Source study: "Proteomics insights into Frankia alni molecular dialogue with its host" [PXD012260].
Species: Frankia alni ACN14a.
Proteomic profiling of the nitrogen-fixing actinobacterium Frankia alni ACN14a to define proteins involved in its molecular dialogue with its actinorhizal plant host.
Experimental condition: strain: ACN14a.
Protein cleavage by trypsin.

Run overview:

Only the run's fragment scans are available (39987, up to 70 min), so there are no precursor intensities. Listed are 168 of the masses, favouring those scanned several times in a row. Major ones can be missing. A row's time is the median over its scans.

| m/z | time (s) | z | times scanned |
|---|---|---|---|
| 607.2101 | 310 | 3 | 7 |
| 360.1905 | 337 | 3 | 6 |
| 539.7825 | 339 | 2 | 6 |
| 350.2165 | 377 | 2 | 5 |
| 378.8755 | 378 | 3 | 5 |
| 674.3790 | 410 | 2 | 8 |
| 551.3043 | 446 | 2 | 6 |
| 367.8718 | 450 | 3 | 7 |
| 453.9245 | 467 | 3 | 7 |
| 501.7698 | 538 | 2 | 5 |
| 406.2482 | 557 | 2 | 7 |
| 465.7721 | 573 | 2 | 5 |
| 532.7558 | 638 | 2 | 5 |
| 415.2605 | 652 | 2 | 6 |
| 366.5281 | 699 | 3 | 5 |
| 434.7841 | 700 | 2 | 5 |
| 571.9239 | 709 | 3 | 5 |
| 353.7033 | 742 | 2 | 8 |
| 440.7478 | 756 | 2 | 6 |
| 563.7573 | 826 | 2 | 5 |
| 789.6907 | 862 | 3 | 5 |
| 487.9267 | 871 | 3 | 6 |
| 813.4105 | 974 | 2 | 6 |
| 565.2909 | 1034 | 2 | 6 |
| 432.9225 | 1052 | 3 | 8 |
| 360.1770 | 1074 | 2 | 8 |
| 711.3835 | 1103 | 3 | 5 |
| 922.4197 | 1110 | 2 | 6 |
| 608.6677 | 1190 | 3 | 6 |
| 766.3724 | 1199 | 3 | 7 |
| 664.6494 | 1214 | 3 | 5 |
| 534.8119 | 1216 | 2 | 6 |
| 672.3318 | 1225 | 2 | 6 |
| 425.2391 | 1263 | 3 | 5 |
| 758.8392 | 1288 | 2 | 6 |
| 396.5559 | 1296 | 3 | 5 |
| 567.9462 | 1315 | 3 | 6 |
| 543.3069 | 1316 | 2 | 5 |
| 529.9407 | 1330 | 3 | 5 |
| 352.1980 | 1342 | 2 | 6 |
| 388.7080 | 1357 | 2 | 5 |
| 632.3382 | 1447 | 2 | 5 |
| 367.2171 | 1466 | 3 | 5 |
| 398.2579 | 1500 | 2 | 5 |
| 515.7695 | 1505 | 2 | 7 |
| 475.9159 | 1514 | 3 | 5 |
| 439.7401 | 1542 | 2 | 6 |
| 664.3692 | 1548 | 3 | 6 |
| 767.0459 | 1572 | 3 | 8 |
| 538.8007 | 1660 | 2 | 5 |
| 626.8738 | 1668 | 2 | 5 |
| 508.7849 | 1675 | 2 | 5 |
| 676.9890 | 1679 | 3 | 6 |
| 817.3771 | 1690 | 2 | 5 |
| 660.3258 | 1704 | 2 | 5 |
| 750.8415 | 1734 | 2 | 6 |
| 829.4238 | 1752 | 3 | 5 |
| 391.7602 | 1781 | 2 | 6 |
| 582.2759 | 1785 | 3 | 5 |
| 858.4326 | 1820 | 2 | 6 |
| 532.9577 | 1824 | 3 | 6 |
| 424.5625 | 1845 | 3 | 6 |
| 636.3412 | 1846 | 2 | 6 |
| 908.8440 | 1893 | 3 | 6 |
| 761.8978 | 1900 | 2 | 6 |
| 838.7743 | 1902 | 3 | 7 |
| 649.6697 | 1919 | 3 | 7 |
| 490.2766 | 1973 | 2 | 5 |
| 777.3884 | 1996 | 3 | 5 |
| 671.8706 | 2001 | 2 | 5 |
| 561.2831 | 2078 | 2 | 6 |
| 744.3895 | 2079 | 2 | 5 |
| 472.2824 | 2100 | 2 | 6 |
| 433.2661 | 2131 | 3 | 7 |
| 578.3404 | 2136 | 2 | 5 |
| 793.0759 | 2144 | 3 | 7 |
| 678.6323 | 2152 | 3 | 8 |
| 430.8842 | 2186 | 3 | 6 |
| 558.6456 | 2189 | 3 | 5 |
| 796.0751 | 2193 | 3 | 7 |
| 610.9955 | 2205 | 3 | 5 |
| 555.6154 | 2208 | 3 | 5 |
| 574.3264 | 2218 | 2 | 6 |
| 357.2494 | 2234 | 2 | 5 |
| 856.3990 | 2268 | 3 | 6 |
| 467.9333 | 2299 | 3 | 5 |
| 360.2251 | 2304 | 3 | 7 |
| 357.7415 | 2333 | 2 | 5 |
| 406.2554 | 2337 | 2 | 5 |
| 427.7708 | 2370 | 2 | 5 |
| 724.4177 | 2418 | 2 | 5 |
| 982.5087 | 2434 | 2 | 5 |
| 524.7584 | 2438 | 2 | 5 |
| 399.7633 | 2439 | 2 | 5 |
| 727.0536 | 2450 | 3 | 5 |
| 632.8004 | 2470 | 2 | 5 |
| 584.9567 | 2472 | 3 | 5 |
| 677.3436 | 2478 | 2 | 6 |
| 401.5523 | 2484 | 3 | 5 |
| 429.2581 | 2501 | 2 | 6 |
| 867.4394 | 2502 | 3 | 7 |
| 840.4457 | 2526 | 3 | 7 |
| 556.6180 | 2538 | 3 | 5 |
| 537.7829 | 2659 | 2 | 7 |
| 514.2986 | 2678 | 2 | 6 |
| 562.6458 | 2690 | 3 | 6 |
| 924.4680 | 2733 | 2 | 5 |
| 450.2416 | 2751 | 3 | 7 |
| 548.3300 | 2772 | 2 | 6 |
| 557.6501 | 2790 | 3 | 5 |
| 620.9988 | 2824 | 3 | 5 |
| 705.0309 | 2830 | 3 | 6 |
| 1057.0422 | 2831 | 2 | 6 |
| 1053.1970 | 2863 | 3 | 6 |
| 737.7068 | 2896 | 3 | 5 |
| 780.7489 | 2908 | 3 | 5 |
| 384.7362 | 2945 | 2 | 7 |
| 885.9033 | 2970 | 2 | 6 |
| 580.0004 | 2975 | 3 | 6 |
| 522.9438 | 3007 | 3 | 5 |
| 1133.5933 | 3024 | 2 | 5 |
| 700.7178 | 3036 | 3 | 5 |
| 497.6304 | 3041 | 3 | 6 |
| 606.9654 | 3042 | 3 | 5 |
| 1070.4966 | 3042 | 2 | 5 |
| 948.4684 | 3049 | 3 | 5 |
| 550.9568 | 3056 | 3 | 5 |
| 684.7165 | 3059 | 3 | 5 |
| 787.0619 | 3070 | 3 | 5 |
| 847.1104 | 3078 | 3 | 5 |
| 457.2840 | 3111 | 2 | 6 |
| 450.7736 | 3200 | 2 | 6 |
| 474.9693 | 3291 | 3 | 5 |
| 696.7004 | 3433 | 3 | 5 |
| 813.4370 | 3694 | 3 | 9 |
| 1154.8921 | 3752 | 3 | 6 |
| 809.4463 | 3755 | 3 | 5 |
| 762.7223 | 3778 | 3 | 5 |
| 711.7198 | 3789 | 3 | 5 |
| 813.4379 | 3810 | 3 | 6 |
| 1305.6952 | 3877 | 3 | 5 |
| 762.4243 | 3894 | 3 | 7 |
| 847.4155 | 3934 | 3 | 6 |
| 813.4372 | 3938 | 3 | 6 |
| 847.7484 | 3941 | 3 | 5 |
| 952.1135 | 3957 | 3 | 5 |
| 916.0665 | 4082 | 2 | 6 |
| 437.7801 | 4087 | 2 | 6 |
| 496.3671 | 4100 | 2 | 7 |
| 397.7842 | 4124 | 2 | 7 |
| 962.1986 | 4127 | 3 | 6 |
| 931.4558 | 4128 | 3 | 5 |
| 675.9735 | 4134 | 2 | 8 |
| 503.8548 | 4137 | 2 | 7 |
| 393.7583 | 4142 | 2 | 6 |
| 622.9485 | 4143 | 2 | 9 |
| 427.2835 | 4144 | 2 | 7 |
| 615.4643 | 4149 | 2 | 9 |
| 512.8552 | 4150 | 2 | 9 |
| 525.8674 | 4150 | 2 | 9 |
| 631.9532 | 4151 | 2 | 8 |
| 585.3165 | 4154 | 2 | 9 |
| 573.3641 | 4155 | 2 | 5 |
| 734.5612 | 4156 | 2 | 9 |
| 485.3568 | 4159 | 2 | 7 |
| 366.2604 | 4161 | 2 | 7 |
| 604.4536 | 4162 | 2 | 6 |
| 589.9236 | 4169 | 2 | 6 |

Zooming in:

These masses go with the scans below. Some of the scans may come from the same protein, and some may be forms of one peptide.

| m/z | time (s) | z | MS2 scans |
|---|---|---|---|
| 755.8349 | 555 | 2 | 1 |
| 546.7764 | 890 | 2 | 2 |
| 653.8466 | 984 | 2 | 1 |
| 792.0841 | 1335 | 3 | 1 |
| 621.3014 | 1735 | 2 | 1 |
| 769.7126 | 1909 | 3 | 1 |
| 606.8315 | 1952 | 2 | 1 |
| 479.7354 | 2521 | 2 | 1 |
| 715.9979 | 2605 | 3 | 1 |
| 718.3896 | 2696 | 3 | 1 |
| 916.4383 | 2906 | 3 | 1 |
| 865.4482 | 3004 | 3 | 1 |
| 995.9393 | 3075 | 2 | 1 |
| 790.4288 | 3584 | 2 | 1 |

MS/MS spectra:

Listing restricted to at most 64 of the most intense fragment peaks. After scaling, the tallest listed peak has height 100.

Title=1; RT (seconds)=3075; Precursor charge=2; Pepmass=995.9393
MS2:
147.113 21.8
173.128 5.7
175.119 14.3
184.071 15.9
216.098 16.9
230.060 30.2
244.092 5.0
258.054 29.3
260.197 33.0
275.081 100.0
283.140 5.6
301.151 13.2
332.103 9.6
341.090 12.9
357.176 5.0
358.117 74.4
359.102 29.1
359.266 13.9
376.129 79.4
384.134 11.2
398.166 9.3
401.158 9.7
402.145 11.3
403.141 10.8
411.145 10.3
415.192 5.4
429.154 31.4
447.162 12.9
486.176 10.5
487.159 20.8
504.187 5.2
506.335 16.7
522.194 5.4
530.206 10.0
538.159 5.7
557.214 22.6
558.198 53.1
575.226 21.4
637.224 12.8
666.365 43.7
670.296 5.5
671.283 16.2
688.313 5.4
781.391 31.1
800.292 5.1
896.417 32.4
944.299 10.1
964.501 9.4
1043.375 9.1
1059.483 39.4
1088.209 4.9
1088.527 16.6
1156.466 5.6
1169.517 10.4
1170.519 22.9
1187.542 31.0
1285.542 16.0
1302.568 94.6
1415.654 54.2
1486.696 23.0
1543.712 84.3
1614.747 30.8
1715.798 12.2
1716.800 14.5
Leading candidate: C[Carbamidomethyl]NTAGAIDQYDDC[Carbamidomethyl]FVLK selected as M+1
How sure: 99%
Also possible: n/a
Source protein: Metalloprotease (FRAAL5601, Q0RE77)
Fragment ions: y1 147.113; internal NT 216.098; internal DQ 244.092; b2-NH3 258.054; y2 260.197; b2 275.081; internal TAGA 301.151; internal IDQ 357.176; b3-H2O 358.117; b3-NH3 359.102; y3 359.266; b3 376.129; b4-H2O 429.154; b4 447.162; b5-H2O 486.176; b5-NH3 487.159; b5 504.187; y4 506.335; internal DDC[Carbamidomethyl]F 538.159; b6-H2O 557.214; b6-NH3 558.198; b6 575.226; y5 666.365; b7-H2O 670.296; b7-NH3 671.283; b7 688.313; y6 781.391; y7 896.417; y8 1059.483; y9-NH3 1170.519; y9 1187.542; y10-NH3 1285.542; y10 1302.568; y11 1415.654; y12 1486.696; y13 1543.712; y14 1614.747; y15 1715.798; y15 iso1 1716.800

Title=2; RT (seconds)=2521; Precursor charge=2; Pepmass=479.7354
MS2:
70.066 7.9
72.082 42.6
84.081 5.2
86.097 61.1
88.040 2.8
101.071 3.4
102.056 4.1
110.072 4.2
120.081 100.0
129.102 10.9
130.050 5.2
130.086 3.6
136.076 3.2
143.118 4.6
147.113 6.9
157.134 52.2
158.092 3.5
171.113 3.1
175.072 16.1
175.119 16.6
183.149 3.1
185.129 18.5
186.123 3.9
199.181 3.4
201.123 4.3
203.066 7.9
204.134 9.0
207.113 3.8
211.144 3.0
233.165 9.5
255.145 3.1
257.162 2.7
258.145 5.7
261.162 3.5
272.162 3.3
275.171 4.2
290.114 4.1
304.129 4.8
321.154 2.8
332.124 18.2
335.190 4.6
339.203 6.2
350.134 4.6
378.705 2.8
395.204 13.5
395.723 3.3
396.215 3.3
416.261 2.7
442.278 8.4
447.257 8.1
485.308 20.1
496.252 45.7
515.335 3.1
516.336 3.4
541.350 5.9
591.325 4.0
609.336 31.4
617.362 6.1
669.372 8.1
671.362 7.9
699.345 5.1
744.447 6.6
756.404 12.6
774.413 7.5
Leading candidate: DSFLTGYR
How sure: 99%
Also possible: n/a
Source protein: Metalloprotease (FRAAL5601, Q0RE77)
Fragment ions: L/I immonium 86.097; a1 88.040; F immonium 120.081; Y immonium 136.076; y1-NH3 158.092; a2 175.072; y1 175.119; b2 203.066; internal FL-CO 233.165; internal FL 261.162; internal LTG 272.162; y2-NH3 321.154; b3-H2O 332.124; b3 350.134; y6++ 378.705; y3 395.204; y4 496.252; y5-H2O 591.325; y5 609.336; y6 756.404

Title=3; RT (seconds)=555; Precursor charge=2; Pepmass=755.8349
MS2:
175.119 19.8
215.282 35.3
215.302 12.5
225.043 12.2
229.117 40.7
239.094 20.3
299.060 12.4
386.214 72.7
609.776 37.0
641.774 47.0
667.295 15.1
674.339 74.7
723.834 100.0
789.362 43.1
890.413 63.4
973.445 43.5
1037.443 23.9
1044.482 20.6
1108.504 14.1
Leading candidate: LDSSAM[Oxidation]TDC[Carbamidomethyl]KPNR
How sure: 99%
Also possible: n/a
Source protein: Uncharacterized protein (FRAAL1218, Q0RRE0)
Fragment ions: y1 175.119; b2 229.117; y3 386.214; y11-CH4SO++ 609.776; y11++ 641.774; y5 674.339; precursor-CH4SO++ 723.834; y6 789.362; y7 890.413; y8-CH4SO 973.445; y8 1037.443; y9-CH4SO 1044.482

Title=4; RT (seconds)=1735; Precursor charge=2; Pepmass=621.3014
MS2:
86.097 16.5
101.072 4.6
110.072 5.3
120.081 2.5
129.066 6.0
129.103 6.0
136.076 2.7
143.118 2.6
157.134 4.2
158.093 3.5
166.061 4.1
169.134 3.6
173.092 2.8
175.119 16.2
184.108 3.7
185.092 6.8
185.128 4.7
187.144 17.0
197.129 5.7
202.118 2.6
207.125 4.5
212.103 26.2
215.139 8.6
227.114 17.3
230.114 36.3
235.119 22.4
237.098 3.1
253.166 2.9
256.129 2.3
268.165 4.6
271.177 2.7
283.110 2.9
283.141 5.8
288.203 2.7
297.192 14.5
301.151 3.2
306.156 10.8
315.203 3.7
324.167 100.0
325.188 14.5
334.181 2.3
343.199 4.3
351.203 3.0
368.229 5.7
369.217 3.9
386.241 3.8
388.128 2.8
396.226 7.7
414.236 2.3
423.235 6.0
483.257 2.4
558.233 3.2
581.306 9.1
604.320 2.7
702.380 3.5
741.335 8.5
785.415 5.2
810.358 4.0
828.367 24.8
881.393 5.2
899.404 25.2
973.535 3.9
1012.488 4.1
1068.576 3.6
Leading candidate: GATLASC[Carbamidomethyl]GTVPHA
How sure: 99%
Also possible: n/a
Source protein: Metalloprotease (FRAAL5601, Q0RE77)
Fragment ions: L/I immonium 86.097; a2 101.072; H immonium 110.072; b2 129.066; internal LA-CO 157.134; internal VP-CO 169.134; internal AT 173.092; internal LA 185.128; internal TL-CO 187.144; internal VP 197.129; a3 202.118; internal PH-CO 207.125; b3-H2O 212.103; internal TL 215.139; y2 227.114; b3 230.114; internal PH 235.119; y3-H2O 306.156; a4 315.203; y3 324.167; b4-H2O 325.188; b4 343.199; a5 386.241; b5-H2O 396.226; b5 414.236; y4 423.235; b6-H2O 483.257; y6 581.306; y7 741.335; y8-H2O 810.358; y8 828.367; y9-H2O 881.393; y9 899.404; y10 1012.488

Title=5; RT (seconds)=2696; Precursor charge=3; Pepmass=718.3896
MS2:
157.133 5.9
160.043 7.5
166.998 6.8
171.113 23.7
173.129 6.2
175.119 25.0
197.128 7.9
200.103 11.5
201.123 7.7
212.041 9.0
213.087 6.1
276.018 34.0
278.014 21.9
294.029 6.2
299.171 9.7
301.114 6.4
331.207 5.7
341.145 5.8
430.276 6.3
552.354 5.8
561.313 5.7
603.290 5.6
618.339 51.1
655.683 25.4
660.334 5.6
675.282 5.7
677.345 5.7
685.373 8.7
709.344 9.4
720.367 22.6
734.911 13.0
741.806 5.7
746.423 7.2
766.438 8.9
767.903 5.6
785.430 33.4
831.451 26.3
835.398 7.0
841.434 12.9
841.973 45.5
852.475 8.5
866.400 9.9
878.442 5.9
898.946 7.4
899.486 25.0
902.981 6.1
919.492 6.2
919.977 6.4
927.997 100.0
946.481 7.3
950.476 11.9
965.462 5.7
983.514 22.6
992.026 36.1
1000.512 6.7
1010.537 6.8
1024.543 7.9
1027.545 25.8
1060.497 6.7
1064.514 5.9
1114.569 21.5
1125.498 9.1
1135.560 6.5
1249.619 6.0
Leading candidate: VAQGDLTVRVPADNVGMVGVR
How sure: 99%
Also possible: n/a
Source protein: CarD-like transcriptional regulator (FRAAL6525, Q0RBN6)
Fragment ions: b2 171.113; internal TV-CO 173.129; y1 175.119; internal VP 197.128; internal AQ 200.103; internal TV 201.123; b3 299.171; internal QGD 301.114; y3 331.207; y4 430.276; y5 561.313; y6 618.339; y13++ 685.373; y14++ 734.911; y15++ 785.430; y8 831.451; y16++ 841.973; y17++ 899.486; b18-H2O++ 902.981; y18-NH3++ 919.492; y18++ 927.997; y9 946.481; y19-NH3++ 983.514; y19++ 992.026; y20++ 1027.545; y11 1114.569

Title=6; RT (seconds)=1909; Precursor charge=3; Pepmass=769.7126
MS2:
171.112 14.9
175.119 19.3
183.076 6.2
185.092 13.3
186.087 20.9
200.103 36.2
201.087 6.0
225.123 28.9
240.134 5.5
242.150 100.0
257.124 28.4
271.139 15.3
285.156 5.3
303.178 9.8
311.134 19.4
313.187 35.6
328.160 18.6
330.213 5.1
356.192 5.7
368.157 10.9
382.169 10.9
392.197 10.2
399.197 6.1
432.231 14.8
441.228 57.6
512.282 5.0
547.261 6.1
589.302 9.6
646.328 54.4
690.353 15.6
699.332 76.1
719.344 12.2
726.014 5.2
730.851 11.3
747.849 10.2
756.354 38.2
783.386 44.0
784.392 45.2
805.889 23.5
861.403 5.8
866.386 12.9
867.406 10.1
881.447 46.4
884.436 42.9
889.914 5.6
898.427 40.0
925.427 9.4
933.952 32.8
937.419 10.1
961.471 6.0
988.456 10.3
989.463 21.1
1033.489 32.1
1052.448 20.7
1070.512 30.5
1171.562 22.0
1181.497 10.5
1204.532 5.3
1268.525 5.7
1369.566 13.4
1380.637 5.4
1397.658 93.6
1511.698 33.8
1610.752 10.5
Leading candidate: IQAQAGQVNPETWTHGSAQQR
How sure: 99%
Also possible: n/a
Source protein: Metalloprotease (FRAAL5601, Q0RE77)
Fragment ions: y1 175.119; internal GQ 186.087; internal QA 200.103; b2-NH3 225.123; b2 242.150; internal QQ 257.124; internal AQA 271.139; internal GQV 285.156; y2 303.178; b3 313.187; internal QAQ 328.160; internal AGQV 356.192; y7++ 392.197; internal QAQA 399.197; b5 512.282; y5 589.302; y6 646.328; y12++ 699.332; y13++ 756.354; y7 783.386; y14++ 805.889; y15-NH3++ 861.403; y8-NH3 867.406; y8 884.436; y16-NH3++ 889.914; y16++ 898.427; y17-NH3++ 925.427; y17++ 933.952; y18-NH3++ 989.463; y19++ 1033.489; y9 1070.512; y10 1171.562; y12-NH3 1380.637; y12 1397.658; y13 1511.698
Looks chimeric with: AVTSEDAM[Oxidation]TADWAR, 2+, precursor 770.34. Ions: b2 171.112; y4 547.261; y6 719.344; y7 866.386; y8 937.419; y9 1052.448; y10 1181.497; y11 1268.525; y12 1369.566

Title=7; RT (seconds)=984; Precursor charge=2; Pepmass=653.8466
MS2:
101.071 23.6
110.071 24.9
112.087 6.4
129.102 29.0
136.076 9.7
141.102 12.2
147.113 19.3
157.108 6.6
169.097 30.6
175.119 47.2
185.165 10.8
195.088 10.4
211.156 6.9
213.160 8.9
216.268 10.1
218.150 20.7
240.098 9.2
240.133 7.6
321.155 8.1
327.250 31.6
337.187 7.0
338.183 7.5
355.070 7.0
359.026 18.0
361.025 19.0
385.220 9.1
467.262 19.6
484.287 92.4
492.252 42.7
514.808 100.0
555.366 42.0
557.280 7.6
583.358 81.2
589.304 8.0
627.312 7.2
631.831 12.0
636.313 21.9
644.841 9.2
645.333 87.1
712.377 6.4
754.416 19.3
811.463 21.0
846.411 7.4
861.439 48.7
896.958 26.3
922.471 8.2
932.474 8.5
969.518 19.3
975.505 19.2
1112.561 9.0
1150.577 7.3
Leading candidate: RVEQAAVTNYR
How sure: 99%
Also possible: n/a
Source protein: Acetoacetyl-CoA synthetase (Acyl-activating enzyme 1) (acsA, Q0RDY8)
Fragment ions: Q immonium 101.071; R-NH3 immonium 112.087; Y immonium 136.076; y1-H2O 157.108; y1 175.119; y2-NH3 321.155; y2 338.183; b3 385.220; precursor-H2O++ 644.841; precursor-NH3++ 645.333; b7 754.416; y8 922.471; b9 969.518; y10 1150.577

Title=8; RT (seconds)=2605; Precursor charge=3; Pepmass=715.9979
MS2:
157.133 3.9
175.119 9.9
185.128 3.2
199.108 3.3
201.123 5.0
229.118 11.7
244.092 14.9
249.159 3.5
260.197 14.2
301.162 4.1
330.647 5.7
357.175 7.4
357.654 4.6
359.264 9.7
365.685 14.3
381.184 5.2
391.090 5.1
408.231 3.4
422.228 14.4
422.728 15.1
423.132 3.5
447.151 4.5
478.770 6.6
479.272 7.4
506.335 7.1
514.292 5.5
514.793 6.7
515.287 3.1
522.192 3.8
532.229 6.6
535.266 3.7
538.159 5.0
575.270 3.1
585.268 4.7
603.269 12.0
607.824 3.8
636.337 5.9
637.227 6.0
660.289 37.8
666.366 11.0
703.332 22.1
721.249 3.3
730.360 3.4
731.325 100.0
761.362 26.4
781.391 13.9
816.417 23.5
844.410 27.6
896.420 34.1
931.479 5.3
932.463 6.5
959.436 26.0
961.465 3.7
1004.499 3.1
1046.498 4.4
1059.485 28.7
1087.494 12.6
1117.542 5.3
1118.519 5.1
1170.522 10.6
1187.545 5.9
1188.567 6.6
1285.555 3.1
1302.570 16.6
Leading candidate: RC[Carbamidomethyl]NTAGAIDQYDDC[Carbamidomethyl]FVLK
How sure: 99%
Also possible: n/a
Source protein: Metalloprotease (FRAAL5601, Q0RE77)
Fragment ions: internal AI-CO 157.133; internal AI 185.128; internal ID-CO 201.123; internal ID 229.118; internal DQ 244.092; y2 260.197; b6++ 330.647; internal IDQ 357.175; b7-NH3++ 357.654; y3 359.264; internal DDC[Carbamidomethyl] 391.090; internal DC[Carbamidomethyl]F 423.132; y4 506.335; b4 532.229; internal DDC[Carbamidomethyl]F 538.159; a5 575.270; y9-H2O++ 585.268; b5 603.269; b6 660.289; y5 666.366; a7 703.332; b7 731.325; y6 781.391; a8 816.417; b8 844.410; y7 896.420; b9 959.436; y8 1059.485; b10 1087.494; y9-NH3 1170.522; y9 1187.545; y10-NH3 1285.555; y10 1302.570
Looks chimeric with: HGVLGHELLAADGLPETVC[Carbamidomethyl]R, 3+, precursor 715.37. Ions: y1 175.119; y4 535.266; b7 730.360; y6 761.362; y9 1046.498; y11 1188.567

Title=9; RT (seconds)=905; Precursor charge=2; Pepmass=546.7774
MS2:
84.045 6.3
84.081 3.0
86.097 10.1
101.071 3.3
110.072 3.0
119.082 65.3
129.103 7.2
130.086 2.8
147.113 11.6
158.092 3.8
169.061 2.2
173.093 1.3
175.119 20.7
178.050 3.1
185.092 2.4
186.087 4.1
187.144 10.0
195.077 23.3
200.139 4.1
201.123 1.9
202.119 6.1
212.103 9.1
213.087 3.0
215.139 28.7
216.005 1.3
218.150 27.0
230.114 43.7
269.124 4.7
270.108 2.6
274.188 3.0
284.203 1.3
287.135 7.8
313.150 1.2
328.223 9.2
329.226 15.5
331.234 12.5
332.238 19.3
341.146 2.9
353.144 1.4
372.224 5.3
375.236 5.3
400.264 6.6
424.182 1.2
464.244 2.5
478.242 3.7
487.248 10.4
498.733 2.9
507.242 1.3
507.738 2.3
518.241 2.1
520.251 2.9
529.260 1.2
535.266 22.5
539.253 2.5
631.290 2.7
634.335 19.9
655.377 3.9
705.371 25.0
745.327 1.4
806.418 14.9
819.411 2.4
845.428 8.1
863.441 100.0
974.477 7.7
Leading candidate: TQGTAVC[Carbamidomethyl]TVR
How sure: 99%
Also possible: n/a
Source protein: Uncharacterized protein (FRAAL1218, Q0RRE0)
Fragment ions: Q-NH3 immonium 84.045; Q immonium 101.071; y1-NH3 158.092; internal TA 173.093; y1 175.119; internal QG 186.087; internal TV 201.123; a2 202.119; b2-H2O 212.103; b2-NH3 213.087; b2 230.114; b3-H2O 269.124; b3-NH3 270.108; y2 274.188; b3 287.135; y3 375.236; y9-H2O++ 487.248; y4-NH3 518.241; y4 535.266; y5 634.335; y6 705.371; y7 806.418; y8-H2O 845.428; y8 863.441; y9-NH3 974.477

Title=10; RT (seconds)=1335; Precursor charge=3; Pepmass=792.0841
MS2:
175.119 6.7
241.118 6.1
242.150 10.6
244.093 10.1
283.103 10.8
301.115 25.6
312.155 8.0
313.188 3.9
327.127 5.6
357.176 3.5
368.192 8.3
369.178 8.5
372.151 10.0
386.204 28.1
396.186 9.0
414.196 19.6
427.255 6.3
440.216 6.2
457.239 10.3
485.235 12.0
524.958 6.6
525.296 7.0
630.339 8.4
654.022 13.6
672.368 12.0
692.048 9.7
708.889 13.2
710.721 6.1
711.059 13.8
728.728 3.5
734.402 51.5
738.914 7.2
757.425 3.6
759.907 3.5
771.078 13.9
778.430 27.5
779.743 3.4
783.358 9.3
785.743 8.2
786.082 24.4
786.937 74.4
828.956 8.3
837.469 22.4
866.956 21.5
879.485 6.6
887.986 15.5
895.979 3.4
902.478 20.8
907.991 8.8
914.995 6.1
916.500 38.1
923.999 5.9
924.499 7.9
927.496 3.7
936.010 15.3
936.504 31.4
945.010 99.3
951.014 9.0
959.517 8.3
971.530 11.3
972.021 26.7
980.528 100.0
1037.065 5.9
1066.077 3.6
Leading candidate: none found

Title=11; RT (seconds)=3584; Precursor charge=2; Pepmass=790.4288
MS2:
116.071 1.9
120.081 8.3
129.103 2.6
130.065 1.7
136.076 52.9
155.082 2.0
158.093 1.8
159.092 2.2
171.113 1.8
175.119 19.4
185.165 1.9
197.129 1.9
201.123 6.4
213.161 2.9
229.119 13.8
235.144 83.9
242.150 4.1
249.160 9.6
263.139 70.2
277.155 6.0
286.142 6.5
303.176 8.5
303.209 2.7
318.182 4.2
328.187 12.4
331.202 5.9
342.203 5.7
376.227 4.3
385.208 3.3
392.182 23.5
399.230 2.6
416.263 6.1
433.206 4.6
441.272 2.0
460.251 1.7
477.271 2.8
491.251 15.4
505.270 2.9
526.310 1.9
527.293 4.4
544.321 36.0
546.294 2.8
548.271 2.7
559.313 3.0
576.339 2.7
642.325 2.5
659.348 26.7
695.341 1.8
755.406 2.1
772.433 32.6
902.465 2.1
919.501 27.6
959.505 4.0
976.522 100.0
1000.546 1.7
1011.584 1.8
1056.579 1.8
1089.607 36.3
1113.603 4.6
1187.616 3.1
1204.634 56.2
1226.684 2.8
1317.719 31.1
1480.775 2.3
Leading candidate: VYIDLGFLDQLQR
How sure: 99%
Also possible: n/a
Source protein: Metalloprotease (FRAAL5601, Q0RE77)
Fragment ions: F immonium 120.081; Y immonium 136.076; y1-NH3 158.093; internal LG 171.113; y1 175.119; internal ID-CO 201.123; internal ID 229.119; a2 235.144; internal YI-CO 249.160; b2 263.139; internal YI 277.155; internal DLG 286.142; y2 303.176; internal LGF 318.182; internal IDL 342.203; b3 376.227; internal YID 392.182; y3 416.263; internal DLGF 433.206; y7++ 460.251; b4 491.251; internal YIDL 505.270; y4-H2O 526.310; y4-NH3 527.293; y4 544.321; y5-NH3 642.325; y5 659.348; y6-NH3 755.406; y6 772.433; y7 919.501; y8-NH3 959.505; y8 976.522; y9 1089.607; y10-NH3 1187.616; y10 1204.634; y11 1317.719; y12 1480.775
Looks chimeric with: LAGLLGGADFLPAPLR, 2+, precursor 790.96. Ions: b3 242.150; y10 1056.579; y11 1113.603; y12 1226.684

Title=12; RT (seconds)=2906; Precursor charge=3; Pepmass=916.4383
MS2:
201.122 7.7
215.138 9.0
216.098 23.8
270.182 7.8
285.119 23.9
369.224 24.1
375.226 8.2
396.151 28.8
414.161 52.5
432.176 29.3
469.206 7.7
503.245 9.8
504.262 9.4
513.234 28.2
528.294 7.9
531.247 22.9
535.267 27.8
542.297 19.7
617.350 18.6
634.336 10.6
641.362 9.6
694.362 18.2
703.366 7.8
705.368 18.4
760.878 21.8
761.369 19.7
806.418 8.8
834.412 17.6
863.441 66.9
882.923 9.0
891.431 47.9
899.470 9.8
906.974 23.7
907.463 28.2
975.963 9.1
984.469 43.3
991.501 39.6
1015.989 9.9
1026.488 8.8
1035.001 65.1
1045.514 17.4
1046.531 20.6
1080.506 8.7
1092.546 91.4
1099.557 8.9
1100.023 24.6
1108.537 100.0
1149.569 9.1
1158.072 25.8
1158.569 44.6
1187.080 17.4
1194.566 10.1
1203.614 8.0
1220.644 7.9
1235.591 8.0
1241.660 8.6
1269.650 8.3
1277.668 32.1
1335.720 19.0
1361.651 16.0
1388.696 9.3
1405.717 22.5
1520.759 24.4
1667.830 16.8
Leading candidate: TGGSEVFTWNFDQGKTQGTAVC[Carbamidomethyl]TVR selected as M+1
How sure: 99%
Also possible: n/a
Source protein: Uncharacterized protein (FRAAL1218, Q0RRE0)
Fragment ions: internal TV 201.122; b3 216.098; b4-H2O 285.119; b5-H2O 414.161; b5 432.176; a6 503.245; b6-H2O 513.234; b6 531.247; y4 535.267; y5 634.336; y13-H2O++ 694.362; y13++ 703.366; y6 705.368; y14++ 760.878; y7 806.418; y15++ 834.412; y8 863.441; y16-NH3++ 882.923; y16++ 891.431; y17-NH3++ 975.963; y17++ 984.469; y9 991.501; y18-NH3++ 1026.488; y18++ 1035.001; y10 1092.546; y19-NH3++ 1100.023; y19++ 1108.537; y20-NH3++ 1149.569; y20++ 1158.072; y20++ iso1 1158.569; y11-NH3 1203.614; y11 1220.644; y12 1277.668; y13-NH3 1388.696; y13 1405.717; y14 1520.759; y15 1667.830

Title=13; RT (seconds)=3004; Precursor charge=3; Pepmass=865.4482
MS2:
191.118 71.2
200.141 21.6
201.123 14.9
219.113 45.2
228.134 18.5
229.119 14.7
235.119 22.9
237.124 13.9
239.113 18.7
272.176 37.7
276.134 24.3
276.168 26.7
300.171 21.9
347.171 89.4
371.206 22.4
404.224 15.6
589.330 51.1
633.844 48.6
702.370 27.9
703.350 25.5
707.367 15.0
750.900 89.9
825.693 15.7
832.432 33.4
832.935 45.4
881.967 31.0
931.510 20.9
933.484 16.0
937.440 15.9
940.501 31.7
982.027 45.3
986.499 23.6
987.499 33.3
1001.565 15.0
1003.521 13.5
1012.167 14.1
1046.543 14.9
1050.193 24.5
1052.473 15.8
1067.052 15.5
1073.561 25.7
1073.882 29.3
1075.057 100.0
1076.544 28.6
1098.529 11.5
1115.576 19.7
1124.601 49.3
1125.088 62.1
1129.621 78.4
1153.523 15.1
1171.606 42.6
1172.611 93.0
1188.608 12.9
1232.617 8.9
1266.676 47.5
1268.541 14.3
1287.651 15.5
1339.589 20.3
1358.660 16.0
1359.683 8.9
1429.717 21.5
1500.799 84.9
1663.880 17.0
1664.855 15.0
Leading candidate: AFQVGETVVYPHHGAALIDAIETR
How sure: 99%
Also possible: n/a
Source protein: CarD-like transcriptional regulator (FRAAL6525, Q0RBN6)
Fragment ions: a2 191.118; internal QV-CO 200.141; internal TV 201.123; b2 219.113; internal QV 228.134; internal ID 229.119; internal PH 235.119; internal FQ 276.134; y2 276.168; b3 347.171; y5 589.330; y12++ 633.844; y13++ 702.370; y14++ 750.900; b8 832.432; y16++ 881.967; y17++ 931.510; y18++ 982.027; y9 1001.565; b19++ 1003.521; y19++ 1046.543; y20++ 1075.057; b10-H2O 1076.544; y21-H2O++ 1115.576; y21++ 1124.601; y11 1129.621; y22++ 1188.608; y12 1266.676; y14 1500.799; y15 1663.880

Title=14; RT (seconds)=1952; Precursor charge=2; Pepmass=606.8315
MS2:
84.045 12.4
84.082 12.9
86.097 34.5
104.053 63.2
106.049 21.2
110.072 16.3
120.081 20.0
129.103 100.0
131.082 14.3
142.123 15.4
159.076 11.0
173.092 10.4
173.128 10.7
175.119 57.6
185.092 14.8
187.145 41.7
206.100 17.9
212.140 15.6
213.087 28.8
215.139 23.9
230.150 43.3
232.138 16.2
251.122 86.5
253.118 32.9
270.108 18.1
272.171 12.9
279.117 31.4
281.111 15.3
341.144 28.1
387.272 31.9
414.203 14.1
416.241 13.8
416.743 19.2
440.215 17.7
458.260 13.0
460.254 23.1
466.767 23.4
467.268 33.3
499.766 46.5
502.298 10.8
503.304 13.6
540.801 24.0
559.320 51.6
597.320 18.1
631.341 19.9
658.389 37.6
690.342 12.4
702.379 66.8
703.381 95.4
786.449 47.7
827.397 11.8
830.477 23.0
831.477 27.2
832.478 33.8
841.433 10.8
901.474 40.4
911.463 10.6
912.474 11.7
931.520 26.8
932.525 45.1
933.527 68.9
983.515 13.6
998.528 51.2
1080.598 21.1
Leading candidate: ITPDGAVVVEGR
How sure: 99%
Also possible: n/a
Source protein: Acetoacetyl-CoA synthetase (Acyl-activating enzyme 1) (acsA, Q0RDY8)
Fragment ions: E-H2O immonium 84.045; L/I immonium 86.097; y1 175.119; a2 187.145; b2 215.139; y2 232.138; internal PDG 270.108; internal PDGA 341.144; internal PDGAV 440.215; y4 460.254; y10++ 499.766; y5 559.320; y6 658.389; y8 786.449; y9 901.474; y10 998.528
Looks chimeric with: MFTKAEDVLR, 2+, precursor 605.32. Ions: b2 279.117; y3 387.272; y4 502.298; y5 631.341; y6 702.379; y7 830.477; y8 931.520

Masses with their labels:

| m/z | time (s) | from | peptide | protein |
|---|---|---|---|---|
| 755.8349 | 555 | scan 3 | LDSSAM[Oxidation]TDC[Carbamidomethyl]KPNR | Uncharacterized protein (Q0RRE0) |
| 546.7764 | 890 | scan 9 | TQGTAVC[Carbamidomethyl]TVR | Uncharacterized protein (Q0RRE0) |
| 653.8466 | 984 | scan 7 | RVEQAAVTNYR | acsA |
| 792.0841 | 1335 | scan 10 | unknown | - |
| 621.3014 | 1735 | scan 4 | GATLASC[Carbamidomethyl]GTVPHA | Metalloprotease (Q0RE77) |
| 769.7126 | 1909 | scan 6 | IQAQAGQVNPETWTHGSAQQR | Metalloprotease (Q0RE77) |
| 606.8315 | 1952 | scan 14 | ITPDGAVVVEGR | acsA |
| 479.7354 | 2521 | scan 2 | DSFLTGYR | Metalloprotease (Q0RE77) |
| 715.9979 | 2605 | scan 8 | RC[Carbamidomethyl]NTAGAIDQYDDC[Carbamidomethyl]FVLK | Metalloprotease (Q0RE77) |
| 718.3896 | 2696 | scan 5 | VAQGDLTVRVPADNVGMVGVR | CarD-like transcriptional regulator (Q0RBN6) |
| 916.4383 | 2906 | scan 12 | TGGSEVFTWNFDQGKTQGTAVC[Carbamidomethyl]TVR selected as M+1 | Uncharacterized protein (Q0RRE0) |
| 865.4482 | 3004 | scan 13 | AFQVGETVVYPHHGAALIDAIETR | CarD-like transcriptional regulator (Q0RBN6) |
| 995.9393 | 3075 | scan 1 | C[Carbamidomethyl]NTAGAIDQYDDC[Carbamidomethyl]FVLK selected as M+1 | Metalloprotease (Q0RE77) |
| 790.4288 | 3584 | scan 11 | VYIDLGFLDQLQR | Metalloprotease (Q0RE77) |

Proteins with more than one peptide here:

- Scans 1, 2, 4, 6, 8 and 11: 6 peptides of Metalloprotease (FRAAL5601, Q0RE77). These scans cover residues 78-95, 149-161, 254-274 and 276-296 of its 296 residues.
- Scans 3, 9 and 12: 3 peptides of Uncharacterized protein (FRAAL1218, Q0RRE0). These scans cover residues 381-393 and 445-469 of its 509 residues.
- Scans 5 and 13: 2 peptides of CarD-like transcriptional regulator (FRAAL6525, Q0RBN6). These scans cover residues 2-25 and 39-59 of its 160 residues.
- Scans 7 and 14: 2 peptides of Acetoacetyl-CoA synthetase (Acyl-activating enzyme 1) (acsA, Q0RDY8). These scans cover residues 14-24 and 512-523 of its 669 residues.